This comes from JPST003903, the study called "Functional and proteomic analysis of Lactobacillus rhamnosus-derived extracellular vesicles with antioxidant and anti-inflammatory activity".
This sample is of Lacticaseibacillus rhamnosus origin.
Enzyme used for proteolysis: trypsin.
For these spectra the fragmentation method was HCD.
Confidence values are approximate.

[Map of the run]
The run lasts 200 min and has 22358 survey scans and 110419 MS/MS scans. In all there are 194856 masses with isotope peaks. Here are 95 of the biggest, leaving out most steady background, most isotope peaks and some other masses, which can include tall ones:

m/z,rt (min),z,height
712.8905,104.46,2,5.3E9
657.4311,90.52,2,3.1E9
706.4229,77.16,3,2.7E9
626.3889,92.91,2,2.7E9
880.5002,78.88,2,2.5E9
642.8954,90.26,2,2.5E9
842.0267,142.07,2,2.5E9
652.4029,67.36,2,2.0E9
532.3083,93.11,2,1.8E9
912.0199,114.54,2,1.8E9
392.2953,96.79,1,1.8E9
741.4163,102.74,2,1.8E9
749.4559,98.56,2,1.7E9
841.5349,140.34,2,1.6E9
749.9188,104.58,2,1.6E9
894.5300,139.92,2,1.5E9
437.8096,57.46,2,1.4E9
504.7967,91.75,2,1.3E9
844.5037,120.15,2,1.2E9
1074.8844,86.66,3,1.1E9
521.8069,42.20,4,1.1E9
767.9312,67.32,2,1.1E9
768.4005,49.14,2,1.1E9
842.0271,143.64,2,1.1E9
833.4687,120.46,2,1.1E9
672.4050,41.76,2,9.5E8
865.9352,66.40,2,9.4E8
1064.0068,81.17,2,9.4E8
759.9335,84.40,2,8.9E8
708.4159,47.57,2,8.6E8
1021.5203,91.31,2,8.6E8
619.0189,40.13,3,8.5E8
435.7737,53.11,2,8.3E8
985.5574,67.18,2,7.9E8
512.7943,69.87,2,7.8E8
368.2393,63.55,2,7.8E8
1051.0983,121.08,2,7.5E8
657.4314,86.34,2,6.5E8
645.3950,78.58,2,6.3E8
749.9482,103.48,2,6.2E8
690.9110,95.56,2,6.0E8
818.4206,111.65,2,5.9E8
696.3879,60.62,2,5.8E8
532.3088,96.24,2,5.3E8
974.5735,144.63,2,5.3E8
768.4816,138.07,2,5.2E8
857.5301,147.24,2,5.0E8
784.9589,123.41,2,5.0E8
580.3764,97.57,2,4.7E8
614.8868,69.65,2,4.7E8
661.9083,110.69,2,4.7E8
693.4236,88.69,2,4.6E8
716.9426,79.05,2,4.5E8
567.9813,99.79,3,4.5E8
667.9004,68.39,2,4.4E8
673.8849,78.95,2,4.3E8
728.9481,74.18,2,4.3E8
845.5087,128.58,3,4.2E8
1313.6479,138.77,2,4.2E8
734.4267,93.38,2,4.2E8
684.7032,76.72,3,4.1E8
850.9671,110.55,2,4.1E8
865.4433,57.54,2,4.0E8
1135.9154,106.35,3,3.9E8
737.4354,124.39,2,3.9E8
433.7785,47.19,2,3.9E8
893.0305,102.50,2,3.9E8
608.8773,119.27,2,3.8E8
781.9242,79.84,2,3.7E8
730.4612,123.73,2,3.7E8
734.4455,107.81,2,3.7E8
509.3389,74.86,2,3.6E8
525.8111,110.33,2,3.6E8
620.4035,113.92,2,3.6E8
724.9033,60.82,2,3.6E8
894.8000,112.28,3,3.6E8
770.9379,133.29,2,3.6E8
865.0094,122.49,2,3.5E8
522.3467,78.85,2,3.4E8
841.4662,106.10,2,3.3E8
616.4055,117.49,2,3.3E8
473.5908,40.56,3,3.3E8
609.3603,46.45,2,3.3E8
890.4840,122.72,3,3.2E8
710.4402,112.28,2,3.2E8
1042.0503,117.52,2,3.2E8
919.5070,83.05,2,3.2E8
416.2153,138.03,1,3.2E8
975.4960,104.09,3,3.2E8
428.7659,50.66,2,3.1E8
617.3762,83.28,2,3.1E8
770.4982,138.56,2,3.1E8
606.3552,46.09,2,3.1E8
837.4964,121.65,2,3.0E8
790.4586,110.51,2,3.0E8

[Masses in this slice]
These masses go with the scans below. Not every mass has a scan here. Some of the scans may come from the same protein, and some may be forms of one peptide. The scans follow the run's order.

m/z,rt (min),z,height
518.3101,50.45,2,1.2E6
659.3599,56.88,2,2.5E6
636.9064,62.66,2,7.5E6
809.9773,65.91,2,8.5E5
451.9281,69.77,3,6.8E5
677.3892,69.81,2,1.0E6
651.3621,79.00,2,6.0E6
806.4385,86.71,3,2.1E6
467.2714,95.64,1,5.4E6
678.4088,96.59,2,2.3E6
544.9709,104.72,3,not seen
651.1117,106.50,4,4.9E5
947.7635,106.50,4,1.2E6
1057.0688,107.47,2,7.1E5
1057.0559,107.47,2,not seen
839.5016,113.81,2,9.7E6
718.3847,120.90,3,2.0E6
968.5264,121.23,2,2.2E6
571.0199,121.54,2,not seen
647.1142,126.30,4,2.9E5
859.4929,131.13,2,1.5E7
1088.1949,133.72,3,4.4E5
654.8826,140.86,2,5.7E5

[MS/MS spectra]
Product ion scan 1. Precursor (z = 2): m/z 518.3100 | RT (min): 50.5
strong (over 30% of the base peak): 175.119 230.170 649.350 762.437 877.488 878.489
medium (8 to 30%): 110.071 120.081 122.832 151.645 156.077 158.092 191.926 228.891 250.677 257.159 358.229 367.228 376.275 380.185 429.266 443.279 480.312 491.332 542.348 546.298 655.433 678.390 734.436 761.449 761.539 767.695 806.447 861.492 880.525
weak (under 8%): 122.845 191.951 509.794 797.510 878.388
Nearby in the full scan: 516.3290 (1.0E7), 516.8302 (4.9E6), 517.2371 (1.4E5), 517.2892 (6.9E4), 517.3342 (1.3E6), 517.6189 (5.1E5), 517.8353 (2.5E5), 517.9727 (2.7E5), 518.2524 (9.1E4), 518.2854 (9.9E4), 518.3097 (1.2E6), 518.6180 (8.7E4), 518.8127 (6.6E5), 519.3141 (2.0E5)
Best hit: (+229.16)-QAYGIVR (80%)
Fragment assignments:
158.092 y1-NH3
175.119 y1
230.170 intact tag
257.159 y2-NH3
358.229 b1
429.266 b2
509.794 precursor-NH3 2+
649.350 b4
678.390 y6
734.436 a5
762.437 b5

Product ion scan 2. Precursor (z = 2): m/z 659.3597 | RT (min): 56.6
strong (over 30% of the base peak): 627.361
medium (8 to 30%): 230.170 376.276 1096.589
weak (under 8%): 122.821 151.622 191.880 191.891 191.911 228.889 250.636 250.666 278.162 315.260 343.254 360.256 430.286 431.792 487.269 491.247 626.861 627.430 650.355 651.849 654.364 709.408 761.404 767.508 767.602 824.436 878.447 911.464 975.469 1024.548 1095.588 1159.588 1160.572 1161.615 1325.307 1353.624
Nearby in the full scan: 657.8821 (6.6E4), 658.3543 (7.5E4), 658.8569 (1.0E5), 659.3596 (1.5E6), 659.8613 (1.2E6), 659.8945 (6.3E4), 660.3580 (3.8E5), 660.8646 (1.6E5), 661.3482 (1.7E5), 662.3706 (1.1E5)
Best hit: (+229.16)-ISSM(+15.99)YDK(+229.16) (90%)
Fragment assignments:
230.170 intact tag
315.260 a1
343.254 b1
376.276 y1
430.286 b2
627.361 precursor-CH4SO 2+
650.355 precursor-H2O 2+
654.364 y3
824.436 y5-CH4SO
878.447 b6-CH4SO
911.464 y6-CH4SO
975.469 y6

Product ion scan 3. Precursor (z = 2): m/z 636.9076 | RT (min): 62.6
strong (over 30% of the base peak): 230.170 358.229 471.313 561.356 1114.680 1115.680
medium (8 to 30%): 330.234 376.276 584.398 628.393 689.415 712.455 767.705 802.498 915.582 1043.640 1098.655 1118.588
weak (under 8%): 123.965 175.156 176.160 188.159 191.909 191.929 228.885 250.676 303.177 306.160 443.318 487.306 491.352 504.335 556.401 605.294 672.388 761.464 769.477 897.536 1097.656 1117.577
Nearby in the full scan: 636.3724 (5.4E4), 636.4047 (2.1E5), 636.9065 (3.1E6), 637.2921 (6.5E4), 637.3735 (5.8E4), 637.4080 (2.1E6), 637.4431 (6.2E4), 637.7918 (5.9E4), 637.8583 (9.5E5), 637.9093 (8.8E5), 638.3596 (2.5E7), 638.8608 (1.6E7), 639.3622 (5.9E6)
Best hit: (+229.16)-QLLQGQK(+229.16) (99%)
Fragment assignments:
230.170 intact tag
330.234 a1
358.229 b1
376.276 y1
443.318 a2
471.313 b2
487.306 y2-NH3
504.335 y2
556.401 a3
561.356 y3
584.398 b3
628.393 precursor-NH3 2+
672.388 y4-NH3
689.415 y4
712.455 b4
769.477 b5
802.498 y5
897.536 b6
915.582 y6

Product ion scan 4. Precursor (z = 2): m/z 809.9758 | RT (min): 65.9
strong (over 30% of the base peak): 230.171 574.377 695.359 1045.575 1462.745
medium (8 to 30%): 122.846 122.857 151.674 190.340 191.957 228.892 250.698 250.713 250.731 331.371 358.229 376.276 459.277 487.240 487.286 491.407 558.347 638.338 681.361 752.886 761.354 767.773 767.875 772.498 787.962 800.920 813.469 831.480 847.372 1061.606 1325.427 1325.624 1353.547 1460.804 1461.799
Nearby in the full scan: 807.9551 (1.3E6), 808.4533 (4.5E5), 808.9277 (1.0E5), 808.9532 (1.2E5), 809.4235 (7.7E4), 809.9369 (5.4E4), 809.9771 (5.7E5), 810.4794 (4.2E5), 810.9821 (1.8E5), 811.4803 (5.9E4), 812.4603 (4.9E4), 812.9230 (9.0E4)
Best hit: (+229.16)-QTVTTAVDPTK(+229.16) (99%)
Fragment assignments:
230.171 intact tag
358.229 b1
376.276 y1
459.277 b2
558.347 b3
574.377 y3
813.469 b6-H2O
831.480 b6
1045.575 b8
1061.606 y8

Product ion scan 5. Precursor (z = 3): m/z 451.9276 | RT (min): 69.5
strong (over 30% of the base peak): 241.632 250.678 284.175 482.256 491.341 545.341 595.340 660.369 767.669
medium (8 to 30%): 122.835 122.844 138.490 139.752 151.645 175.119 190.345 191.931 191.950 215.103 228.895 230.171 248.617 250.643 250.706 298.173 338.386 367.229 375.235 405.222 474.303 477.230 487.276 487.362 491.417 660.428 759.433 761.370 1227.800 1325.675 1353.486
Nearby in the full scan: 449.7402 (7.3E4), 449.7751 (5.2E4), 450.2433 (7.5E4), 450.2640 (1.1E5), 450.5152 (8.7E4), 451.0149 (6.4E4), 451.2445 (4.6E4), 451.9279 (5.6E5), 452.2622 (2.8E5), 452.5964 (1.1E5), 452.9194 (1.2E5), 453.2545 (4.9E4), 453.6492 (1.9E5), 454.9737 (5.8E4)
Best hit: (+229.16)-HDIVDAVTVR (99%)
Fragment assignments:
175.119 y1
215.103 internal VD
230.171 intact tag
241.632 b2 2+
298.173 b3 2+
367.229 b1
375.235 y3
405.222 b5 2+
474.303 y4
482.256 b2
545.341 y5
595.340 b3
660.369 y6
759.433 y7

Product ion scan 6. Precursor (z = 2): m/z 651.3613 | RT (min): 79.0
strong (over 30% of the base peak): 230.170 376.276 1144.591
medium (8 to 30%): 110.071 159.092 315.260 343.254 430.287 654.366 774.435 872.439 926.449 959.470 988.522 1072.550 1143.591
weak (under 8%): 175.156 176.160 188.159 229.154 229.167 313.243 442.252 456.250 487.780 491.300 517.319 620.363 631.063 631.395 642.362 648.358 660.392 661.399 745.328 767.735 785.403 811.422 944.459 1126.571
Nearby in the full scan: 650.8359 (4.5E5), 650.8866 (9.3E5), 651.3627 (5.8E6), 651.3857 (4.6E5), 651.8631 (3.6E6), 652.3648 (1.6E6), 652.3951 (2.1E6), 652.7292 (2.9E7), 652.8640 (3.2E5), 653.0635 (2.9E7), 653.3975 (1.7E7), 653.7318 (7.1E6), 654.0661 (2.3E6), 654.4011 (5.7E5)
Compared with scan 2, this peptide measures about 16.00 Da lighter. Shared peaks include that scan's b1, b2, y1 and y3. Moved by the same mass: scan 2's y6 to 959.470.
Best hit: (+229.16)-ISSMYDK(+229.16) (99%)
Fragment assignments:
230.170 intact tag
315.260 a1
343.254 b1
376.276 y1
430.287 b2
491.300 y2
517.319 b3
620.363 a4
642.362 precursor-H2O 2+
648.358 b4
654.366 y3
785.403 y4
811.422 b5
872.439 y5
926.449 b6
959.470 y6

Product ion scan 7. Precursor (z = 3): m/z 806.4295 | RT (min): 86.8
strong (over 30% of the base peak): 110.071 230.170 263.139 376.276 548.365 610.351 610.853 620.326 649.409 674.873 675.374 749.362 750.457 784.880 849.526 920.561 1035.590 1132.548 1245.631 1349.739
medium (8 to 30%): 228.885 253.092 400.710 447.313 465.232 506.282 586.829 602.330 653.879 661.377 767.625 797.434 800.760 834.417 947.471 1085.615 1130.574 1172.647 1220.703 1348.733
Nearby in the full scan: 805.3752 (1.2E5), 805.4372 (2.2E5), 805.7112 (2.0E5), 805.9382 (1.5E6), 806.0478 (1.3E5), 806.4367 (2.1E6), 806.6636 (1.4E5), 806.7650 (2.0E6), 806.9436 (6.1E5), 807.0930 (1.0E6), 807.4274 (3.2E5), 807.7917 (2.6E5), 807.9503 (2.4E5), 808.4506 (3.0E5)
Best hit: (+229.16)-FENPTEGQLHDAVTTTAK(+229.16) (99%)
Fragment assignments:
110.071 immonium H
230.170 intact tag
253.092 internal HD
376.276 y1
447.313 y2
506.282 b2
548.365 y3
586.829 y9 2+
620.326 b3
649.409 y4
749.362 b11 2+
750.457 y5
784.880 b12 2+
800.760 precursor-NH3 3+
834.417 b13 2+
849.526 y6
920.561 y7
947.471 b6
1035.590 y8
1132.548 b8
1172.647 y9
1245.631 b9

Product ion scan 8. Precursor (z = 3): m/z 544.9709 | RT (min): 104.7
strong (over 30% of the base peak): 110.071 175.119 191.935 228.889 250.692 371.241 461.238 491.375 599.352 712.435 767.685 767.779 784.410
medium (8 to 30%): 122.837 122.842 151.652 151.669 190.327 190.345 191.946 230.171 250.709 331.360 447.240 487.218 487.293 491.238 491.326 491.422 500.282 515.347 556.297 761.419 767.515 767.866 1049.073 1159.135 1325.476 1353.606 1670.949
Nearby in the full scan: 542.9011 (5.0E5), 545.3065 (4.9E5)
Best hit: (+229.16)-YYLDHLVEPVR (99%)
Fragment assignments:
110.071 immonium H
175.119 y1
230.171 intact tag
371.241 y3
461.238 b5 2+
500.282 y4
556.297 b2
599.352 y5
712.435 y6
784.410 b4

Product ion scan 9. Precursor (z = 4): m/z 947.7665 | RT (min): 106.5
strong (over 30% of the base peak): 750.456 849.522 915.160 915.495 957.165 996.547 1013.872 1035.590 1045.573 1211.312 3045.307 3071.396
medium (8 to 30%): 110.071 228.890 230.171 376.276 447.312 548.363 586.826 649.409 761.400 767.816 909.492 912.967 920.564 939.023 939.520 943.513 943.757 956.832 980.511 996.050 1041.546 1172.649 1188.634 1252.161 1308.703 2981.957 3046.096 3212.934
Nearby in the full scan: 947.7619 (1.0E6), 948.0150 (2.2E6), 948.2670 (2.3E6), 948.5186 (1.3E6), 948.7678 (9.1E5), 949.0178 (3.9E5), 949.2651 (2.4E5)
Compared with scan 7, this peptide measures about 1370.77 Da heavier. The peaks in common include that scan's y3, y4, y5, y6, y7, y8, y9 and y9 2+.
Best hit: (+229.16)-QTVTTAVDPTK(+229.16)FENPTEGQLHDAVTTTAK(+229.16) (90%)
Fragment assignments:
110.071 immonium H
230.171 intact tag
376.276 y1
447.312 y2
548.363 y3
586.826 y9 2+
649.409 y4
750.456 y5
849.522 y6
915.160 y21 3+
915.495 y21 3+ 13C
920.564 y7
939.023 b13 2+
939.520 b13 2+ 13C
943.513 precursor-NH3 4+
943.757 precursor-NH3 4+ 13C
956.832 b22 3+
957.165 b22 3+ 13C
980.511 b23 3+
996.050 b14 2+
996.547 b14 2+ 13C
1035.590 y8
1045.573 b8
1172.649 y9
1252.161 b19 2+
1308.703 b20 2+

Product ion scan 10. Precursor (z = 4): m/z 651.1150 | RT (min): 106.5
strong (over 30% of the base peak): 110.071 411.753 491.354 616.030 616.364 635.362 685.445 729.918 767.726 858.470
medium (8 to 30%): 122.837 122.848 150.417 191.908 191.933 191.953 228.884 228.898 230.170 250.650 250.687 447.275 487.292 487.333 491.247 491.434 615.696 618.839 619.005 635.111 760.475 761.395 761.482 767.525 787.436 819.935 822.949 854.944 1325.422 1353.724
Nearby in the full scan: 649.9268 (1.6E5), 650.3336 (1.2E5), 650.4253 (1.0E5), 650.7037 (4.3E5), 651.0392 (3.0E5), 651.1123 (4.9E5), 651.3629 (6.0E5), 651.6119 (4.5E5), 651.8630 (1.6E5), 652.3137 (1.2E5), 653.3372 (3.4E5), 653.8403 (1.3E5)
Best hit: (+229.16)-LLTQHAADSDFK(+229.16)PVM(+15.99)GALGR (60%)
Fragment assignments:
110.071 immonium H
230.170 intact tag
411.753 b5 2+
447.275 b6 2+
635.111 precursor-CH4SO 4+
635.362 precursor-CH4SO 4+ 13C
685.445 b4
822.949 y14-CH4SO 2+
854.944 y14 2+

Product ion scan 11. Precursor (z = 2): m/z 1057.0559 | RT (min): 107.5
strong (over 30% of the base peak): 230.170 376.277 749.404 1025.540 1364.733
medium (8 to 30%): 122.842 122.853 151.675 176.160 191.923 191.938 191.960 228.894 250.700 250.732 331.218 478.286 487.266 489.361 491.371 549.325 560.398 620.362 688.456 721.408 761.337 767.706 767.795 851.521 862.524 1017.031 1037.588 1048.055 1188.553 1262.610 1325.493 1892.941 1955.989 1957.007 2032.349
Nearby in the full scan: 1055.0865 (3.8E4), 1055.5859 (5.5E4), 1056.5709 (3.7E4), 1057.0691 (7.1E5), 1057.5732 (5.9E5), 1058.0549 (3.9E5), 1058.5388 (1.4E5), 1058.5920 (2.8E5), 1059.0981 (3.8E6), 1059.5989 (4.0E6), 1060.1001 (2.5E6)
Best hit: (+229.16)-TFAAEPTEADYQALK(+229.16) (90%)
Fragment assignments:
230.170 intact tag
331.218 b1
376.277 y1
478.286 b2
489.361 y2
549.325 b3
560.398 y3
620.362 b4
688.456 y4
721.408 a5
749.404 b5
851.521 y5
1037.588 y7
1048.055 precursor-H2O 2+
1262.610 b10
1364.733 y10

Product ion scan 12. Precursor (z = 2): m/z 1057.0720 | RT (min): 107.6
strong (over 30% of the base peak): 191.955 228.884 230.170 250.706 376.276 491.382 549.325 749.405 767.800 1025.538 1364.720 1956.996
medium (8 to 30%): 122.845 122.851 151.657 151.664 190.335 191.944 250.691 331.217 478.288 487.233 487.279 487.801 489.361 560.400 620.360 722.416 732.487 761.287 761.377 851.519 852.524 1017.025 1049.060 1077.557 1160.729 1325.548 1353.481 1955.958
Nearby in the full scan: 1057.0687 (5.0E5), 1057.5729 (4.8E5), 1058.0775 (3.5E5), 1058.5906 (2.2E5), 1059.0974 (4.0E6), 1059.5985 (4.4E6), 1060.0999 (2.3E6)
Same precursor as scan 11 and at about the same time. Shared peaks include scan 11's b3, b4, b5, y1, y2, y3, y5 and y10.
Best hit: (+229.16)-TFAAEPTEADYQALK(+229.16) (99%)
Fragment assignments:
230.170 intact tag
331.217 b1
376.276 y1
478.288 b2
489.361 y2
549.325 b3
560.400 y3
620.360 b4
749.405 b5
851.519 y5
1364.720 y10

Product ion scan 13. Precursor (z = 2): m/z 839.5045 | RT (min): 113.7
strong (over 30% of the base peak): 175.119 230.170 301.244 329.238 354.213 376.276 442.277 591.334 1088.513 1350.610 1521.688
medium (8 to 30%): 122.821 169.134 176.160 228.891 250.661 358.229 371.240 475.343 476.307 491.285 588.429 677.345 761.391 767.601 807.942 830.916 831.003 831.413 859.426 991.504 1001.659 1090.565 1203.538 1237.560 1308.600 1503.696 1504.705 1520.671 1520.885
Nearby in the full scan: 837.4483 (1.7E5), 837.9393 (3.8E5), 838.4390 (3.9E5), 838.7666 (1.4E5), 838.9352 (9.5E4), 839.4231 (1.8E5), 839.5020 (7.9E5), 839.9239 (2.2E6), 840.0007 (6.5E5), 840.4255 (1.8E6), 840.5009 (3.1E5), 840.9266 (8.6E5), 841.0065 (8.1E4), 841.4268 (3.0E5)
Best hit: (+229.16)-QFGDVSQVIVK(+229.16) (99%)
Fragment assignments:
230.170 intact tag
358.229 b1
376.276 y1
475.343 y2
588.429 y3
677.345 b4
991.504 b7
1001.659 y7
1090.565 b8

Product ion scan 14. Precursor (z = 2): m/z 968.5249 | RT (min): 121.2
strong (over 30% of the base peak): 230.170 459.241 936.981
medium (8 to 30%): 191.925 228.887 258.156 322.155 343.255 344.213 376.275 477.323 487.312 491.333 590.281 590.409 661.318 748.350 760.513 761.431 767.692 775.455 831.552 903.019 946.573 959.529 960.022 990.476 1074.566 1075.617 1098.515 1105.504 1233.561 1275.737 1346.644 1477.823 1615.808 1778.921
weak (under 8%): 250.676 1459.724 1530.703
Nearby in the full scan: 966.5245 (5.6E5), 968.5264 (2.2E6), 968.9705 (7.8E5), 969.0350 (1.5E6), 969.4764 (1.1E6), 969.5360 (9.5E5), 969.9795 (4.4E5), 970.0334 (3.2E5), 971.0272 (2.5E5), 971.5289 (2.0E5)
Best hit: (+229.16)-NDMASLEDAGLITK(+229.16) (99%)
Fragment assignments:
230.170 intact tag
344.213 b1
376.275 y1
459.241 b2
477.323 y2
590.281 b3
590.409 y3
661.318 b4
748.350 b5
760.513 y5
831.552 y6
946.573 y7
959.529 precursor-H2O 2+
960.022 precursor-NH3 2+
990.476 b7
1075.617 y8
1105.504 b8
1233.561 b10
1275.737 y10
1346.644 b11
1459.724 b12
1477.823 y12

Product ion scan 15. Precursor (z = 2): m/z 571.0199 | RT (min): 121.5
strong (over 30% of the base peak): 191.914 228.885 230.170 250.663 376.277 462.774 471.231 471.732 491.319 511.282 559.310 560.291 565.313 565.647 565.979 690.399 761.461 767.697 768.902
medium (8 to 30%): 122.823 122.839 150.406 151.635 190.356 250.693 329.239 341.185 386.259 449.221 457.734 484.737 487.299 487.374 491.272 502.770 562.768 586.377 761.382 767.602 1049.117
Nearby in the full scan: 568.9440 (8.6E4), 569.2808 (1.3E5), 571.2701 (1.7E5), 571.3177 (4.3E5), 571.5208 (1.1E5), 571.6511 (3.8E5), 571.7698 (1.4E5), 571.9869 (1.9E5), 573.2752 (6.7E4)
Best hit: no confident match

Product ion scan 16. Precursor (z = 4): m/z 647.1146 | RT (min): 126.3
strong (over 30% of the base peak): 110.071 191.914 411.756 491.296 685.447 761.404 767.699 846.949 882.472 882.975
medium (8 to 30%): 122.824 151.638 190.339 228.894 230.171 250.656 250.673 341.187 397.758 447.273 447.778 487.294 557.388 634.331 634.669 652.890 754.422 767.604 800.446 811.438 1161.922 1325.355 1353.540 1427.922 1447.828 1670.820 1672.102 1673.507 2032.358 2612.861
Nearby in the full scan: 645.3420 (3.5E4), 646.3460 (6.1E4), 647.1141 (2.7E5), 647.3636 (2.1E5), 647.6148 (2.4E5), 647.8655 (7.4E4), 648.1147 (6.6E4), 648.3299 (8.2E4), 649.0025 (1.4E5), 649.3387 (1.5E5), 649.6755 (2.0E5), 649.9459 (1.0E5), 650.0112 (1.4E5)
Best hit: (+229.16)-LLTQHAADSDFK(+229.16)PVMGALGR (90%)
Fragment assignments:
110.071 immonium H
230.171 intact tag
411.756 b5 2+
447.273 b6 2+
557.388 b3
634.331 y16 3+
634.669 y16 3+ 13C
652.890 y10 2+
685.447 b4
800.446 y8
811.438 y13 2+
846.949 y14 2+
882.472 y15 2+
882.975 y15 2+ 13C

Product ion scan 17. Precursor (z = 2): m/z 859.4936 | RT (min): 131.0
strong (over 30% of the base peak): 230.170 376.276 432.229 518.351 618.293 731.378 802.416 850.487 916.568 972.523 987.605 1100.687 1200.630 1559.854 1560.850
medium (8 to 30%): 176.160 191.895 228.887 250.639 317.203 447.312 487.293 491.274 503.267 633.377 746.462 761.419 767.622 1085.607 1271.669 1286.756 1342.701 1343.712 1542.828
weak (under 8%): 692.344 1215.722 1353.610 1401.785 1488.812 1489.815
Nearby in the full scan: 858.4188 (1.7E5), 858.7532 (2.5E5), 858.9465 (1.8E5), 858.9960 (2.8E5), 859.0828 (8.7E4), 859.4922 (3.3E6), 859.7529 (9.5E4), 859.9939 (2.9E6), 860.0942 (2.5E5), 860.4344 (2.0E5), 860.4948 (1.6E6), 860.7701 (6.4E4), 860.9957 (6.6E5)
Best hit: (+229.16)-SDADIAGILDAAK(+229.16) (99%)
Fragment assignments:
230.170 intact tag
317.203 b1
376.276 y1
432.229 b2
447.312 y2
503.267 b3
518.351 y3
618.293 b4
633.377 y4
731.378 b5
746.462 y5
802.416 b6
850.487 precursor-H2O 2+
916.568 y7
972.523 b8
987.605 y8
1085.607 b9
1100.687 y9
1200.630 b10
1215.722 y10
1271.669 b11
1286.756 y11
1342.701 b12
1343.712 b12 13C
1401.785 y12

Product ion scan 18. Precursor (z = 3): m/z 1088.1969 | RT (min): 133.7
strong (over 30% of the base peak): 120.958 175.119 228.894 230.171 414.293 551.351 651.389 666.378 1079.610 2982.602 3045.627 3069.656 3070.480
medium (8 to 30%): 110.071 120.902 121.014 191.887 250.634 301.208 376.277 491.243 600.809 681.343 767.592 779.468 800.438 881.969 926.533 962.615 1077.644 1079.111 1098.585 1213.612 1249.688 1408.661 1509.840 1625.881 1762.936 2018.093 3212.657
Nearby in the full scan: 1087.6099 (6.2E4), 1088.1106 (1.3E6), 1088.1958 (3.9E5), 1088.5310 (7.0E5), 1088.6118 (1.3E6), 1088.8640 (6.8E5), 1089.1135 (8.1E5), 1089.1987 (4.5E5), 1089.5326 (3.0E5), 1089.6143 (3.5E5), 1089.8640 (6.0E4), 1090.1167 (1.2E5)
Best hit: (+229.16)-ALAEADQTNGLDFAAHQQELNDFMIDR (60%)
Fragment assignments:
110.071 immonium H
175.119 y1
230.171 intact tag
301.208 b1
414.293 b2
681.343 y5
800.438 b6
1408.661 y11
3070.480 b26-H2O
Looks chimeric with: (+229.16)-AIHDLFGDDVLVSSTK(+229.16) (2+), giving y1 376.277, b3 551.351, y4 651.389, b4 666.378, b5 779.468, b6 926.533, y7 962.615, y8 1077.644, b8 1098.585, b9 1213.612, y10 1249.688, y12 1509.840

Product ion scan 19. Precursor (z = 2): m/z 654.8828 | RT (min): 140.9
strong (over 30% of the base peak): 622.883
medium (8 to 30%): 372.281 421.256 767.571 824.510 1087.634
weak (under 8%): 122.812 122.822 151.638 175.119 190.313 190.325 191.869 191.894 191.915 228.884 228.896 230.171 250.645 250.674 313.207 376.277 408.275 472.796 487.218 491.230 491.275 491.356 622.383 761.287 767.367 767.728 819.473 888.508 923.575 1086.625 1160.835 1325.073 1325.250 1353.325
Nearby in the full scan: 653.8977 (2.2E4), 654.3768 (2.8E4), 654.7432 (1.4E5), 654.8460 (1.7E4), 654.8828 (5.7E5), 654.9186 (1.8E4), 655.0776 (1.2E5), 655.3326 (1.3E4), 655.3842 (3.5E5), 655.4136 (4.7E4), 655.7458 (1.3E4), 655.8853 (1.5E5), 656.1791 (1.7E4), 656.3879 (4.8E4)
Best hit: (+229.16)-M(+15.99)IGLLDVFR (45%)
Fragment assignments:
175.119 y1
230.171 intact tag
421.256 y3
622.883 precursor-CH4SO 2+
819.473 y7
824.510 b6-CH4SO
888.508 b6
923.575 b7-CH4SO

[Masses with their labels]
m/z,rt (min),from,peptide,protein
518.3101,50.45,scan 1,(+229.16)-QAYGIVR (uncertain),"glyS, if the peptide is right"
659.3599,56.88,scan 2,(+229.16)-ISSM(+15.99)YDK(+229.16),glyS
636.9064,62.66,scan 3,(+229.16)-QLLQGQK(+229.16),glyS
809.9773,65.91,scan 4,(+229.16)-QTVTTAVDPTK(+229.16),glyS
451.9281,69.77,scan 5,(+229.16)-HDIVDAVTVR,glyS
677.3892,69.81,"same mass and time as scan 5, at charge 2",(+229.16)-HDIVDAVTVR,glyS
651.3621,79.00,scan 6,(+229.16)-ISSMYDK(+229.16),glyS
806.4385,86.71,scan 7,(+229.16)-FENPTEGQLHDAVTTTAK(+229.16),glyS
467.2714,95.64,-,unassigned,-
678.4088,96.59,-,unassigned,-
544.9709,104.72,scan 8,(+229.16)-YYLDHLVEPVR,hrcA
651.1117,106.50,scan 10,(+229.16)-LLTQHAADSDFK(+229.16)PVM(+15.99)GALGR (uncertain),"glyS, if the peptide is right"
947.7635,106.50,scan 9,(+229.16)-QTVTTAVDPTK(+229.16)FENPTEGQLHDAVTTTAK(+229.16),glyS
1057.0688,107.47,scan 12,(+229.16)-TFAAEPTEADYQALK(+229.16),glyS
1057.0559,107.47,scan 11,(+229.16)-TFAAEPTEADYQALK(+229.16),glyS
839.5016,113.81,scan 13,(+229.16)-QFGDVSQVIVK(+229.16),glyS
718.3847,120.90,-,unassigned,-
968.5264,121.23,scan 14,(+229.16)-NDMASLEDAGLITK(+229.16),hrcA
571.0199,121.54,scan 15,unassigned,-
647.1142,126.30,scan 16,(+229.16)-LLTQHAADSDFK(+229.16)PVMGALGR,glyS
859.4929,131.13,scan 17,(+229.16)-SDADIAGILDAAK(+229.16),glyS
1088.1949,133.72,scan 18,(+229.16)-ALAEADQTNGLDFAAHQQELNDFMIDR (uncertain),"glyS, if the peptide is right"
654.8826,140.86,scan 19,(+229.16)-M(+15.99)IGLLDVFR (only a guess),"hrcA, if the peptide is right"

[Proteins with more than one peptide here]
- Scans 2, 3, 4, 5, 6, 7, 9, 11, 12, 13, 16 and 17: 10 peptides of Glycine--tRNA ligase beta subunit (glyS, A0A7X2J5A0). These scans cover residues 354-360, 538-544, 547-589, 597-640 and 679-689 of its 689 residues. Scans 1, 10 and 18 may belong here too.
- Scans 8 and 14: 2 peptides of Heat-inducible transcription repressor HrcA (hrcA, A0A0J6TE28). These scans cover residues 44-57 and 73-83 of its 348 residues. Scan 19 may belong here too.